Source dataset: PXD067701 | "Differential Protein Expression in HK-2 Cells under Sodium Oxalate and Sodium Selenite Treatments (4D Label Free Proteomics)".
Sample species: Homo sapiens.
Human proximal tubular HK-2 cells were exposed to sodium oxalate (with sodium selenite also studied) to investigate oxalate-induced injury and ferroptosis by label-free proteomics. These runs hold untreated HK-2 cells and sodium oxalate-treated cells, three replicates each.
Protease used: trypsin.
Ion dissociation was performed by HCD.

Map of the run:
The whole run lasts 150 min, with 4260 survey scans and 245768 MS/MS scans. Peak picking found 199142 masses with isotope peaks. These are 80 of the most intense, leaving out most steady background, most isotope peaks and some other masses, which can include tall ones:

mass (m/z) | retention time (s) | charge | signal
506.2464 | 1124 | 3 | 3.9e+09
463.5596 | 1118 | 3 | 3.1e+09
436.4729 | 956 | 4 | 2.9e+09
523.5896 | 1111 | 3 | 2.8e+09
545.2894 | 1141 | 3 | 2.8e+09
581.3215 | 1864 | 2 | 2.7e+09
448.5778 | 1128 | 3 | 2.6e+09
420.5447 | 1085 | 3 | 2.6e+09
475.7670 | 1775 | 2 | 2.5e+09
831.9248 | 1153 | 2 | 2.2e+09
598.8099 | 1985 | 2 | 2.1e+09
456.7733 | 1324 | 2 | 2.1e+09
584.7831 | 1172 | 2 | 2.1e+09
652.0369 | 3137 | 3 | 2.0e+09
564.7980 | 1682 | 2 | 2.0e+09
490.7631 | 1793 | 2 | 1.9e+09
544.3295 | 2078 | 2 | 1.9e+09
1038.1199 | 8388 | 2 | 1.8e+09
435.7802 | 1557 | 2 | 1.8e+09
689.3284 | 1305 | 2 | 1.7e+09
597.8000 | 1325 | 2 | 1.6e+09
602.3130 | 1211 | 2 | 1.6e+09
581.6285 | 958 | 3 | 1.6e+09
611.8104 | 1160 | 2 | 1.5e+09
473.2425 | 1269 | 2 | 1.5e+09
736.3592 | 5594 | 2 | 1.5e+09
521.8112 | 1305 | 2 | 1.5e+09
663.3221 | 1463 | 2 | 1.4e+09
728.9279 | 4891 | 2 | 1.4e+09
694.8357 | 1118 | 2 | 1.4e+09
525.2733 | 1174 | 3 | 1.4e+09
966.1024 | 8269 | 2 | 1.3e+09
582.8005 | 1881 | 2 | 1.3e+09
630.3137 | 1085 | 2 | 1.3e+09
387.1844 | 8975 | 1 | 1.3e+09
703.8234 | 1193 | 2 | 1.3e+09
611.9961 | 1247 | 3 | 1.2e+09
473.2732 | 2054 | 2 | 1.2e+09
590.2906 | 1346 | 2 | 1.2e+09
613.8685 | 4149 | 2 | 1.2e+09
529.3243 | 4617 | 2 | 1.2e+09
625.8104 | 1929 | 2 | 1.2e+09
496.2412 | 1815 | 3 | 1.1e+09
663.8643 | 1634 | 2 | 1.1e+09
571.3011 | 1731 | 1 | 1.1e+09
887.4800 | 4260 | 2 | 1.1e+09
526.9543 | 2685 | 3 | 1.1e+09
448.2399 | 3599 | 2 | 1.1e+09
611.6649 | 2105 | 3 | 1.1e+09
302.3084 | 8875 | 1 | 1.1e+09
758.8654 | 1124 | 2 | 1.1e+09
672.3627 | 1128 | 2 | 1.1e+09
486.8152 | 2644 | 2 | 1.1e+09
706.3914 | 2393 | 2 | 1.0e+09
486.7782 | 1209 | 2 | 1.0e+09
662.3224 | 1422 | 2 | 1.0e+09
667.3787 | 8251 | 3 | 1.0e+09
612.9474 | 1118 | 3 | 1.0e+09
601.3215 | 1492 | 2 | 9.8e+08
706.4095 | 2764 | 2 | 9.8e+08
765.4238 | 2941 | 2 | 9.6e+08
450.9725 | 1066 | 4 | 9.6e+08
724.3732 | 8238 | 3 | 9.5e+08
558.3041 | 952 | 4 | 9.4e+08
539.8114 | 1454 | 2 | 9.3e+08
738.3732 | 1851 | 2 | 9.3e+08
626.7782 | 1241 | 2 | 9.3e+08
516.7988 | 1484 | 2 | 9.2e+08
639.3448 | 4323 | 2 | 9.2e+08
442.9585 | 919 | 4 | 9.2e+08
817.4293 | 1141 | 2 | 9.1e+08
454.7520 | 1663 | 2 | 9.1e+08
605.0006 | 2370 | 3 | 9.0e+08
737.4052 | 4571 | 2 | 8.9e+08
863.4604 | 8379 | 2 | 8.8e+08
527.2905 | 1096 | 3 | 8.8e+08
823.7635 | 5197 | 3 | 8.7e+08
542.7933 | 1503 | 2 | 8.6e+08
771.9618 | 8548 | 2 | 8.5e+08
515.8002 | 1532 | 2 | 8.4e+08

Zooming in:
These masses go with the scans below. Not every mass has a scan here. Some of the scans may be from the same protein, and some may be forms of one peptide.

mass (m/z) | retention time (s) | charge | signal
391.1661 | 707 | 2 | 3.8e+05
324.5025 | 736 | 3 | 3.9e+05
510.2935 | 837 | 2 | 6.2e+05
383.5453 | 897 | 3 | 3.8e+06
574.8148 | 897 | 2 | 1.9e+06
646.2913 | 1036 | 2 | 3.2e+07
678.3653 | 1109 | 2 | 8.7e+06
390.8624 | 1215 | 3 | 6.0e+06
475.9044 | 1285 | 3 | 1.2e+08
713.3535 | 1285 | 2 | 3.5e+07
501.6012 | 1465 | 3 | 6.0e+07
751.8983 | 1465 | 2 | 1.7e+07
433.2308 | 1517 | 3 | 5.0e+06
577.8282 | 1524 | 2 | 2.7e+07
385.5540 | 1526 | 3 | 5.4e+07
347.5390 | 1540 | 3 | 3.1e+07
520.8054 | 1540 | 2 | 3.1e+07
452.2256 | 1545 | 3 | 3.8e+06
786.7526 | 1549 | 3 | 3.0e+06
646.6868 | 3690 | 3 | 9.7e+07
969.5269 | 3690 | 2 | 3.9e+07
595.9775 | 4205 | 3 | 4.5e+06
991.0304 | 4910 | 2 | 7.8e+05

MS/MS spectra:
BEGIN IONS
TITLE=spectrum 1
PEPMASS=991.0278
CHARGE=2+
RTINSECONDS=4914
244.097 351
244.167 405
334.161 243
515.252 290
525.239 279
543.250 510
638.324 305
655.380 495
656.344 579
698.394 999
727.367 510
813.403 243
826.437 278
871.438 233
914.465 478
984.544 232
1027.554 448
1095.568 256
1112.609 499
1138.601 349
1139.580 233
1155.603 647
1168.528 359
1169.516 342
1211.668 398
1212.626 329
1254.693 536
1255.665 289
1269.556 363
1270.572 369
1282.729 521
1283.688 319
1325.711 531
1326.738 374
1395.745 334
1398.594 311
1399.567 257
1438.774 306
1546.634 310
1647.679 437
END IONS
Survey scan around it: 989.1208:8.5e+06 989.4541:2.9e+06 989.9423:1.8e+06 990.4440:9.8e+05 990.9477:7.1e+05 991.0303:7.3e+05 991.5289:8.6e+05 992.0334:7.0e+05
Possible peptides:
#1 DAGEGLLAVQITDPEGK(+43.01)PK (prob. 0.85)
Protein: Filamin-A (FLNA, P21333)
Interpreted peaks: [(244.097, "b3"), (244.167, "y2"), (515.252, "a6"), (525.239, "b6-H2O"), (543.250, "b6"), (638.324, "b7-H2O"), (698.394, "y6"), (727.367, "b8"), (813.403, "y7"), (826.437, "b9"), (914.465, "y8"), (1027.554, "y9"), (1138.601, "y10-NH3"), (1155.603, "y10"), (1254.693, "y11"), (1325.711, "y12"), (1438.774, "y13")]

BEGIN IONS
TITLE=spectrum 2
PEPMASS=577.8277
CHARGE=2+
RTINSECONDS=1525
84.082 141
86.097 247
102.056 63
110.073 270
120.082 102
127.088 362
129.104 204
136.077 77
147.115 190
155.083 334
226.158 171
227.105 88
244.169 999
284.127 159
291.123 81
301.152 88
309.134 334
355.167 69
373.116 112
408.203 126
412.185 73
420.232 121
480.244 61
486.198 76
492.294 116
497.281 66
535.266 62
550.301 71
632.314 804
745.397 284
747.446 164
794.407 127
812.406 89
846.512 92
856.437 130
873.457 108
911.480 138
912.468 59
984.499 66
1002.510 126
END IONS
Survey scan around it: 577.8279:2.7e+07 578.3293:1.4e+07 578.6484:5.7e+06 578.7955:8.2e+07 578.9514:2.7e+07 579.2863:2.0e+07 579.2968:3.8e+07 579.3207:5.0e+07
Possible peptides:
#1 NGHVGISFVPK (prob. 0.99)
Protein: Filamin-A (FLNA, P21333)
Interpreted peaks: [(84.082, "Imm-K-NH3"), (86.097, "Imm-L/I"), (110.073, "Imm-H"), (120.082, "Imm-F"), (129.104, "y1-H2O"), (147.115, "y1"), (226.158, "y2-H2O"), (244.169, "y2"), (291.123, "b3-H2O"), (309.134, "b3"), (408.203, "b4"), (492.294, "y9²⁺"), (747.446, "y7"), (794.407, "b8-H2O"), (812.406, "b8"), (846.512, "y8"), (911.480, "b9")]

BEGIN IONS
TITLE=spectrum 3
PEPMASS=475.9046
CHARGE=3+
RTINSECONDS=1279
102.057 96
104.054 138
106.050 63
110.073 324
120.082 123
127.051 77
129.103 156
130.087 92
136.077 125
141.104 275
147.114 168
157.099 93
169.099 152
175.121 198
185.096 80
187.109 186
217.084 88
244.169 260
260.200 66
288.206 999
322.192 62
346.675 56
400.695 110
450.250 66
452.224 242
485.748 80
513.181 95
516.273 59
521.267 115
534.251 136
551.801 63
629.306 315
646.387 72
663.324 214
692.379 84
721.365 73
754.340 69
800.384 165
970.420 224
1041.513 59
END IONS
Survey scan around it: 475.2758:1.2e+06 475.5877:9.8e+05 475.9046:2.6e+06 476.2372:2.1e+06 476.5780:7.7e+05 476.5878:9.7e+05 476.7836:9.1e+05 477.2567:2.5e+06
Possible peptides:
#1 APSEAGLHEMDIR (prob. 0.99)
Protein: Filamin-A (FLNA, P21333)
Interpreted peaks: [(102.057, "Imm-E"), (104.054, "Imm-M"), (110.073, "Imm-H"), (141.104, "a2"), (157.099, "int(PS-CO)"), (169.099, "b2"), (175.121, "y1"), (185.096, "int(PS)"), (217.084, "int(SE)"), (288.206, "y2"), (400.695, "y6²⁺"), (452.224, "y12³⁺"), (485.748, "y8²⁺"), (513.181, "int(HEMD)"), (521.267, "y9²⁺"), (629.306, "y11²⁺"), (663.324, "y5"), (800.384, "y6")]

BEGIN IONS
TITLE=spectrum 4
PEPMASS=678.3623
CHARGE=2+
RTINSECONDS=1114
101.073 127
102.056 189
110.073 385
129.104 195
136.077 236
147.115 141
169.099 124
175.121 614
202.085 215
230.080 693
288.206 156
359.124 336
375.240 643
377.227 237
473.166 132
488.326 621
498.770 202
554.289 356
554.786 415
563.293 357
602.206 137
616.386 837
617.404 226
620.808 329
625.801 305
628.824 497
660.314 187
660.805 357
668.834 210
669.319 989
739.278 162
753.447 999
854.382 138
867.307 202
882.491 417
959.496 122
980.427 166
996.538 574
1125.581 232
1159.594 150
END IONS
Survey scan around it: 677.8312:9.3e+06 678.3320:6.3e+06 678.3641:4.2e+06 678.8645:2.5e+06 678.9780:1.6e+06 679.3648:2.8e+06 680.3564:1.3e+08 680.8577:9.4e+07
Possible peptides:
#1 VPAEMGTHTVSVK (prob. 0.65)
Protein: Filamin-A (FLNA, P21333), if the peptide is right
Interpreted peaks: [(102.056, "Imm-E"), (110.073, "Imm-H"), (129.104, "y1-H2O"), (147.115, "y1"), (628.824, "y12²⁺"), (959.496, "y9"), (1159.594, "y11")]

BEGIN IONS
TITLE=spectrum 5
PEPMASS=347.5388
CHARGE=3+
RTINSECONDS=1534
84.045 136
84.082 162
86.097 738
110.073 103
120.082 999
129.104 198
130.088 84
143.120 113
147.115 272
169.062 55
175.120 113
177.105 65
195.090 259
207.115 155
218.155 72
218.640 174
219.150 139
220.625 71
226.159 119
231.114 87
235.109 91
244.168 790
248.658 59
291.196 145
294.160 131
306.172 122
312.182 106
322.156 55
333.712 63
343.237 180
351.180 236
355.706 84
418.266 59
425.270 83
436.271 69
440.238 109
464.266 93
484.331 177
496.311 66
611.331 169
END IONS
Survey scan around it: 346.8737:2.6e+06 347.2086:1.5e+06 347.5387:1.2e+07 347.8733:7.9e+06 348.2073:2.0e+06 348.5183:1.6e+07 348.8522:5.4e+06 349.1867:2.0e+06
Relative to scan 2, this peptide measures about 114.05 Da lighter. Recurring here: that scan's y1 and y2. Moved by the same mass: that scan's b3 to 195.090 (b2 here), b4 to 294.160 (b3 here).
Possible peptides:
#1 GHVGISFVPK (prob. 0.99)
Protein: Filamin-A (FLNA, P21333)
Interpreted peaks: [(84.082, "Imm-K-NH3"), (86.097, "Imm-L/I"), (110.073, "Imm-H"), (120.082, "Imm-F"), (129.104, "y1-H2O"), (130.088, "y1-NH3"), (147.115, "y1"), (195.090, "b2"), (207.115, "int(SF-CO)"), (226.159, "y2-H2O"), (235.109, "int(SF)"), (244.168, "y2"), (294.160, "b3"), (343.237, "y3"), (351.180, "b4"), (436.271, "a5"), (464.266, "b5")]

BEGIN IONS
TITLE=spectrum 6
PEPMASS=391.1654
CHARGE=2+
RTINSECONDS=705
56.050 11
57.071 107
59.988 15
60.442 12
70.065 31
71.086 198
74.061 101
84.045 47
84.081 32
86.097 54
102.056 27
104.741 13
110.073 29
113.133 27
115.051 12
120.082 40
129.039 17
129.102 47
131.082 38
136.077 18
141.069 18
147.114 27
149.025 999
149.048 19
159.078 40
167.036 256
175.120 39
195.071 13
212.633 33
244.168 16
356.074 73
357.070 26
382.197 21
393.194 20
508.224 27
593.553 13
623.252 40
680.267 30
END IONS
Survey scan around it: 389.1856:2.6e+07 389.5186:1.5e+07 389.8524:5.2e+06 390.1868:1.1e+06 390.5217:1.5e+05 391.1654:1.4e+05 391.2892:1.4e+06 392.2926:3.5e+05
Possible peptides:
#1 TGDDSMR (prob. 0.90)
Protein: Filamin-A (FLNA, P21333) (or a close relative)
Interpreted peaks: [(74.061, "a1"), (131.082, "a2"), (141.069, "b2-H2O"), (159.078, "b2"), (175.120, "y1"), (393.194, "y3"), (508.224, "y4"), (623.252, "y5"), (680.267, "y6")]

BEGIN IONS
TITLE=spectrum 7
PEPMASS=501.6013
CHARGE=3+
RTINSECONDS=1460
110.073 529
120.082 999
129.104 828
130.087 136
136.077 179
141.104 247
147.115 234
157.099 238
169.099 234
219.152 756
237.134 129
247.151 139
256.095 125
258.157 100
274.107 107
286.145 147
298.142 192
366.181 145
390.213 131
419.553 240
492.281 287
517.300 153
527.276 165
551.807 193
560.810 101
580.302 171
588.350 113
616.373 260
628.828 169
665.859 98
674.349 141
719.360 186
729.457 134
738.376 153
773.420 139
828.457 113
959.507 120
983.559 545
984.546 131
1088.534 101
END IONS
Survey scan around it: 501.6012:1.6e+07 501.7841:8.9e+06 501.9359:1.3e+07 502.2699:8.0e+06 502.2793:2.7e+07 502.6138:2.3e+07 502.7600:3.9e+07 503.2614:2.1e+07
Possible peptides:
#1 FVPAEMGTHTVSVK (prob. 0.90)
Protein: Filamin-A (FLNA, P21333)
Interpreted peaks: [(110.073, "Imm-H"), (120.082, "Imm-F"), (129.104, "y1-H2O"), (130.087, "y1-NH3"), (147.115, "y1"), (219.152, "a2"), (247.151, "b2"), (298.142, "int(PAE)"), (419.553, "y12³⁺"), (580.302, "y11²⁺"), (628.828, "y12²⁺"), (828.457, "y8"), (959.507, "y9"), (1088.534, "y10")]

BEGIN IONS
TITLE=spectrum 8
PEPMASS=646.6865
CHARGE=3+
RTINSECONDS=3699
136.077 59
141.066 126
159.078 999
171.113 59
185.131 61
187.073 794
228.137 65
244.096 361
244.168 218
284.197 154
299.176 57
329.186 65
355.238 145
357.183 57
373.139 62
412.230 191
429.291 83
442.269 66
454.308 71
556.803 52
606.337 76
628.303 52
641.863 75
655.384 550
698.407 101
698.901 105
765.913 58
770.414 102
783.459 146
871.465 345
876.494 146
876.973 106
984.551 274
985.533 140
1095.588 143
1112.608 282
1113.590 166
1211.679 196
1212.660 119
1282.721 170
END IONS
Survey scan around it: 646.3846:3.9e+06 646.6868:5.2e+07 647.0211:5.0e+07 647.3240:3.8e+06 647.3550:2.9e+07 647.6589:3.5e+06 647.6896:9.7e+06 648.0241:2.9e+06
Compared with scan 1, the neutral mass is about 43.00 Da lighter. Shared peaks include scan 1's b3 and y2. Moved by the same mass: that scan's y6 to 655.384, y7 to 770.414, y8 to 871.465, y9 to 984.551, y10 to 1112.608.
Possible peptides:
#1 DAGEGLLAVQITDPEGKPK (prob. 0.99)
Protein: Filamin-A (FLNA, P21333)
Interpreted peaks: [(159.078, "a2"), (171.113, "int(GL)"), (185.131, "int(LA)"), (187.073, "b2"), (228.137, "int(VQ)"), (244.096, "b3"), (244.168, "y2"), (299.176, "int(AVQ)"), (355.238, "y3-NH3"), (357.183, "int(GEGL)"), (373.139, "b4"), (429.291, "y4"), (442.269, "int(VQIT)"), (556.803, "y10²⁺"), (606.337, "y11²⁺"), (641.863, "y12²⁺"), (655.384, "y6"), (698.407, "y13²⁺"), (770.414, "y7"), (783.459, "y15²⁺"), (871.465, "y8"), (876.494, "y17²⁺"), (984.551, "y9"), (1095.588, "y10-NH3"), (1112.608, "y10"), (1211.679, "y11"), (1282.721, "y12")]

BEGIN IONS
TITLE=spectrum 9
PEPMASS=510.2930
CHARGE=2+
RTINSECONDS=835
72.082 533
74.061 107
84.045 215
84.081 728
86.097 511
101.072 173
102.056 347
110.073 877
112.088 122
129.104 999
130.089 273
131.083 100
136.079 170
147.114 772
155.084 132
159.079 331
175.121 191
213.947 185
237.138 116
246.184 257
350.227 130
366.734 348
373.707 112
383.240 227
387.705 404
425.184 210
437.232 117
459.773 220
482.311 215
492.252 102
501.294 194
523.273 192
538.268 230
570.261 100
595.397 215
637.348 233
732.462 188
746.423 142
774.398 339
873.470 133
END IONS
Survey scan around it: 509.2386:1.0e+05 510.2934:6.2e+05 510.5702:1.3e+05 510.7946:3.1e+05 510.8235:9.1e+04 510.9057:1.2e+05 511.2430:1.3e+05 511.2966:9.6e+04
Possible peptides:
#1 TGEHLVHVK (prob. 0.99)
Protein: Filamin-A (FLNA, P21333)
Interpreted peaks: [(72.082, "Imm-V"), (74.061, "a1"), (84.045, "Imm-E-H2O"), (84.081, "Imm-K-NH3"), (86.097, "Imm-L/I"), (102.056, "Imm-E"), (110.073, "Imm-H"), (129.104, "y1-H2O"), (130.089, "y1-NH3"), (131.083, "a2"), (147.114, "y1"), (159.079, "b2"), (237.138, "int(VH)"), (246.184, "y2"), (366.734, "y6²⁺"), (383.240, "y3"), (387.705, "b7²⁺"), (425.184, "b4"), (437.232, "b8²⁺"), (459.773, "y8²⁺"), (482.311, "y4"), (501.294, "precursor-H2O²⁺"), (538.268, "b5"), (595.397, "y5"), (732.462, "y6"), (774.398, "b7"), (873.470, "b8")]

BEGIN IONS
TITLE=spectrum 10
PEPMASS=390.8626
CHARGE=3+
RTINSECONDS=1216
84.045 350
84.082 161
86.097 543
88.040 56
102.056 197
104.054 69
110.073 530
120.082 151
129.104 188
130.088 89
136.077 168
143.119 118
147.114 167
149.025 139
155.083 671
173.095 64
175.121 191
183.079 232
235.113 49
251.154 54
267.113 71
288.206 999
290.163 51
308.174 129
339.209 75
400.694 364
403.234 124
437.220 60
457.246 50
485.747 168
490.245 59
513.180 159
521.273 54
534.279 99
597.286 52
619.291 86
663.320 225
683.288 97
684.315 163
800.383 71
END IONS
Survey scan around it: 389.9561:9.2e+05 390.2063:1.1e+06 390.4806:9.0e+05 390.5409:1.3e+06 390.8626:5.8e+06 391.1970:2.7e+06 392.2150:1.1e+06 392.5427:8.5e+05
Relative to scan 3, this peptide measures about 255.13 Da lighter. The peaks in common include that scan's y1, y2, y5, y6, y6²⁺ and y8²⁺.
Possible peptides:
#1 EAGLHEMDIR (prob. 0.99)
Protein: Filamin-A (FLNA, P21333)
Interpreted peaks: [(84.045, "Imm-E-H2O"), (86.097, "Imm-L/I"), (88.040, "Imm-D"), (102.056, "a1"), (104.054, "Imm-M"), (110.073, "Imm-H"), (173.095, "a2"), (175.121, "y1"), (183.079, "b2-H2O"), (251.154, "int(LH)"), (267.113, "int(HE)"), (288.206, "y2"), (308.174, "int(GLH)"), (400.694, "y6²⁺"), (403.234, "y3"), (437.220, "int(GLHE)"), (485.747, "y8²⁺"), (490.245, "b5-H2O"), (513.180, "int(HEMD)"), (534.279, "y4"), (619.291, "b6-H2O"), (663.320, "y5"), (800.383, "y6")]

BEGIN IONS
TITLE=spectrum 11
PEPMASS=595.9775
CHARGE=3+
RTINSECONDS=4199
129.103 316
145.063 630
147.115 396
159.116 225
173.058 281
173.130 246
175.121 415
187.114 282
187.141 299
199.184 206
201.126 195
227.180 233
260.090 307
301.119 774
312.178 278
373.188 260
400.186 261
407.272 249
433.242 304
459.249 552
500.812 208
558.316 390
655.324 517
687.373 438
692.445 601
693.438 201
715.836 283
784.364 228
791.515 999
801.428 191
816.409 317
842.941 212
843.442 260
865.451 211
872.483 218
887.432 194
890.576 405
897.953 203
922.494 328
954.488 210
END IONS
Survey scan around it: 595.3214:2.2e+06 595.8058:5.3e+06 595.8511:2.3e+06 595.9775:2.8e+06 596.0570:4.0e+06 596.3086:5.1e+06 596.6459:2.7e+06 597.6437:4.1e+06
Possible peptides:
#1 GSPFQFTVGPLGEGGAHK (prob. 0.55)
Protein: Filamin-A (FLNA, P21333) (or a close relative), if the peptide is right
Interpreted peaks: [(129.103, "y1-H2O"), (145.063, "b2"), (147.115, "y1"), (655.324, "y7"), (865.451, "y9")]

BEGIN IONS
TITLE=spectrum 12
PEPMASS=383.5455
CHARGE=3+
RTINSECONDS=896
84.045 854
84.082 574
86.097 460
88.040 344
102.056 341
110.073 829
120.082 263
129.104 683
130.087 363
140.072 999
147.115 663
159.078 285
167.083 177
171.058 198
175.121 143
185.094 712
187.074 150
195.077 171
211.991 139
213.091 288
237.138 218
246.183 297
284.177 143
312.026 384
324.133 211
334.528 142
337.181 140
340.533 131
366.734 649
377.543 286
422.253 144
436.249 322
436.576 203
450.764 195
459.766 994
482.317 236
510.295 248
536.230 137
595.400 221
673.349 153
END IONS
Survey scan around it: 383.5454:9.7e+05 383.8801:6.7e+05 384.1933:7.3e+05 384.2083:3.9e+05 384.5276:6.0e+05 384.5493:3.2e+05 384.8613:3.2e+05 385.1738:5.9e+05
Against scan 9, this peptide measures about 129.04 Da heavier. Recurring here: scan 9's y1, y2, y4, y5, y6²⁺ and y8²⁺.
Possible peptides:
#1 ETGEHLVHVK (prob. 0.99)
Protein: Filamin-A (FLNA, P21333)
Interpreted peaks: [(84.045, "Imm-E-H2O"), (84.082, "Imm-K-NH3"), (86.097, "Imm-L/I"), (102.056, "a1"), (110.073, "Imm-H"), (129.104, "y1-H2O"), (130.087, "y1-NH3"), (147.115, "y1"), (159.078, "int(TG)"), (187.074, "int(GE)"), (213.091, "b2-H2O"), (237.138, "int(VH)"), (246.183, "y2"), (324.133, "int(GEH)"), (366.734, "y6²⁺"), (377.543, "precursor-H2O³⁺"), (422.253, "y7-H2O²⁺"), (450.764, "y8-H2O²⁺"), (459.766, "y8²⁺"), (482.317, "y4"), (510.295, "y9²⁺"), (595.400, "y5")]

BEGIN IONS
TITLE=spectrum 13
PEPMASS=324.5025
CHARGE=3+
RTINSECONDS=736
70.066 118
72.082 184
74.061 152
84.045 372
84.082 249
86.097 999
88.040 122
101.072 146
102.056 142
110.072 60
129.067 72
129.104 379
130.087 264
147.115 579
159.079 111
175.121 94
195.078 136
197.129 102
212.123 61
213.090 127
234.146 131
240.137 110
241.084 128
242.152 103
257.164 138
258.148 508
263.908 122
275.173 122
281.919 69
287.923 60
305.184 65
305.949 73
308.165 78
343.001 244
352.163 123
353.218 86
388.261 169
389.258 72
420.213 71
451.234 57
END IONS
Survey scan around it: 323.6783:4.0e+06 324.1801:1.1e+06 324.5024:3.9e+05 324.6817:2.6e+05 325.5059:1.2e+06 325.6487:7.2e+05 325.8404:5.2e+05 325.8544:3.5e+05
Possible peptides:
#1 VHDVTDASK (prob. 0.99)
Protein: Filamin-A (FLNA, P21333)
Interpreted peaks: [(72.082, "Imm-V"), (74.061, "y1²⁺"), (84.082, "Imm-K-NH3"), (88.040, "Imm-D"), (110.072, "Imm-H"), (129.104, "y1-H2O"), (130.087, "y1-NH3"), (147.115, "y1"), (234.146, "y2"), (305.184, "y3"), (352.163, "b3"), (420.213, "y4"), (451.234, "b4")]

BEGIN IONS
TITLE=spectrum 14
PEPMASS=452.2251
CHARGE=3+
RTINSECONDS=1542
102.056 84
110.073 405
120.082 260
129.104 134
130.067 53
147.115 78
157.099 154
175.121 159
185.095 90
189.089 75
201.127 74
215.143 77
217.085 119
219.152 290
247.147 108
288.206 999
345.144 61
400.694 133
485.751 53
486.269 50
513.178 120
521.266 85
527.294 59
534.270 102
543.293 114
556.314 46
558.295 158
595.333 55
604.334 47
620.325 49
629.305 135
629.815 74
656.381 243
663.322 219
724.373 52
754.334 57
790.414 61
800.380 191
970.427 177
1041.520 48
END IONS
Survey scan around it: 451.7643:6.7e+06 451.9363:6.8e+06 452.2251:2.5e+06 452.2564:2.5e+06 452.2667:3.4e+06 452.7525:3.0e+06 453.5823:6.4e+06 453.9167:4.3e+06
Against scan 3, the neutral mass is about 71.04 Da lighter. Shared peaks include scan 3's y1, y2, y5, y6, y6²⁺, y8²⁺, y9²⁺ and y11²⁺.
Possible peptides:
#1 PSEAGLHEMDIR (prob. 0.99)
Protein: Filamin-A (FLNA, P21333)
Interpreted peaks: [(102.056, "Imm-E"), (110.073, "Imm-H"), (157.099, "a2"), (175.121, "y1"), (185.095, "b2"), (189.089, "int(SE-CO)"), (217.085, "int(SE)"), (288.206, "y2"), (345.144, "int(SEAG)"), (400.694, "y6²⁺"), (485.751, "y8²⁺"), (521.266, "y9²⁺"), (534.270, "y4"), (629.305, "y11²⁺"), (663.322, "y5"), (800.380, "y6"), (1041.520, "y9")]

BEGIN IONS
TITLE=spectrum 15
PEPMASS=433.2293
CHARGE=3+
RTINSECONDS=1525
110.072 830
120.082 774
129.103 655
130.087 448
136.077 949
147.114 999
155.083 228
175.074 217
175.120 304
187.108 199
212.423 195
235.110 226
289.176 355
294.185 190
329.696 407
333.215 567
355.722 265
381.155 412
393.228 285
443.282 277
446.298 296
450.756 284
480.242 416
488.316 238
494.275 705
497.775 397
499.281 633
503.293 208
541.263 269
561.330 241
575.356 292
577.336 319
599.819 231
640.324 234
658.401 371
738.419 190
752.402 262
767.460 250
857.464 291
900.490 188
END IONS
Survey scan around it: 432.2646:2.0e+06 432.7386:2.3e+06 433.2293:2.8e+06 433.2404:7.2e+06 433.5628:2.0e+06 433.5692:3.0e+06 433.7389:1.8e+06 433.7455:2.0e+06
Possible peptides:
#1 DQHVPGSPFSVK (prob. 0.75)
Protein: Filamin-A (FLNA, P21333), if the peptide is right
Interpreted peaks: [(110.072, "Imm-H"), (120.082, "Imm-F"), (129.103, "y1-H2O"), (130.087, "y1-NH3"), (147.114, "y1"), (289.176, "y5²⁺"), (333.215, "y3"), (381.155, "b3"), (450.756, "y9-NH3²⁺"), (577.336, "y5"), (900.490, "y9-NH3")]

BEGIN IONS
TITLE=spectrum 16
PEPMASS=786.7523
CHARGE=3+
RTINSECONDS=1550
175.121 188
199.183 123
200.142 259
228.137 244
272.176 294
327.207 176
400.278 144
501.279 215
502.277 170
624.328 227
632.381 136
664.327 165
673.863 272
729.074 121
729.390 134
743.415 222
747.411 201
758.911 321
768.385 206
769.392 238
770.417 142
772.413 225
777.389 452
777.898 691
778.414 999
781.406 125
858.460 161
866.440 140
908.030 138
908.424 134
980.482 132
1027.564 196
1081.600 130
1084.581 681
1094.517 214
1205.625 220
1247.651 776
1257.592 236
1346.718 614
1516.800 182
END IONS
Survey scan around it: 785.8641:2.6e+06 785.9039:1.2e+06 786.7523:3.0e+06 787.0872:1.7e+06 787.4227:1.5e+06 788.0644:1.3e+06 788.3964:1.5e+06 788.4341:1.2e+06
Possible peptides:
#1 MPSGK(+43.01)VAQPTITDNKDGTVTVR (prob. 0.30)
#2 (+43.01)-MPSGKVAQPTITDNKDGTVTVR (prob. 0.05)
Protein: Filamin-A (FLNA, P21333), if the peptide is right
Interpreted peaks under the best match: [(175.121, "y1"), (632.381, "y6"), (747.411, "y7"), (758.911, "y14²⁺"), (858.460, "y16²⁺"), (1205.625, "y11")]

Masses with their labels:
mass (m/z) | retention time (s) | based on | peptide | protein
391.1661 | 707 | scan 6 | TGDDSMR | FLNA (or a close relative)
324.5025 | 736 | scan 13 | VHDVTDASK | FLNA
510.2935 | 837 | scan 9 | TGEHLVHVK | FLNA
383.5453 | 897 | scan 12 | ETGEHLVHVK | FLNA
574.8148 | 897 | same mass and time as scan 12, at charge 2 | ETGEHLVHVK | FLNA
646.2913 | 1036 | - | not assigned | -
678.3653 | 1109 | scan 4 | VPAEMGTHTVSVK (uncertain) | FLNA, if the peptide is right
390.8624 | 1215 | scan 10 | EAGLHEMDIR | FLNA
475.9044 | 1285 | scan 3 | APSEAGLHEMDIR | FLNA
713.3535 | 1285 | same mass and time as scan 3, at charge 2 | APSEAGLHEMDIR | FLNA
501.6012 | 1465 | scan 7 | FVPAEMGTHTVSVK | FLNA
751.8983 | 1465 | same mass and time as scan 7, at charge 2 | FVPAEMGTHTVSVK | FLNA
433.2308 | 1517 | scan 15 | DQHVPGSPFSVK (uncertain) | FLNA, if the peptide is right
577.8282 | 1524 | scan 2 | NGHVGISFVPK | FLNA
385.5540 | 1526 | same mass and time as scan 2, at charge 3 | NGHVGISFVPK | FLNA
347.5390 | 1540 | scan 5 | GHVGISFVPK | FLNA
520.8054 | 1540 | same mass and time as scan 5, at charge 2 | GHVGISFVPK | FLNA
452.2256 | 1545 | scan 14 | PSEAGLHEMDIR | FLNA
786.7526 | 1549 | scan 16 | MPSGK(+43.01)VAQPTITDNKDGTVTVR (only a guess) | FLNA, if the peptide is right
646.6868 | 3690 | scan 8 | DAGEGLLAVQITDPEGKPK | FLNA
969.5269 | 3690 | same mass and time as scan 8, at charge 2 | DAGEGLLAVQITDPEGKPK | FLNA
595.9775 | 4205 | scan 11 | GSPFQFTVGPLGEGGAHK (uncertain) | FLNA (or a close relative), if the peptide is right
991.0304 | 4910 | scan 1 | DAGEGLLAVQITDPEGK(+43.01)PK | FLNA

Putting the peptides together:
- Scans 1, 2, 3, 5, 6, 7, 8, 9, 10, 12, 13 and 14: 11 peptides of Filamin-A (FLNA, P21333). These scans cover residues 1442-1450, 1574-1592, 1833-1845, 1953-1959, 2004-2024 and 2202-2215 of its 2647 residues. 1 of the peptides could also come from a close relative. Scans 4, 11, 15 and 16 may belong here too.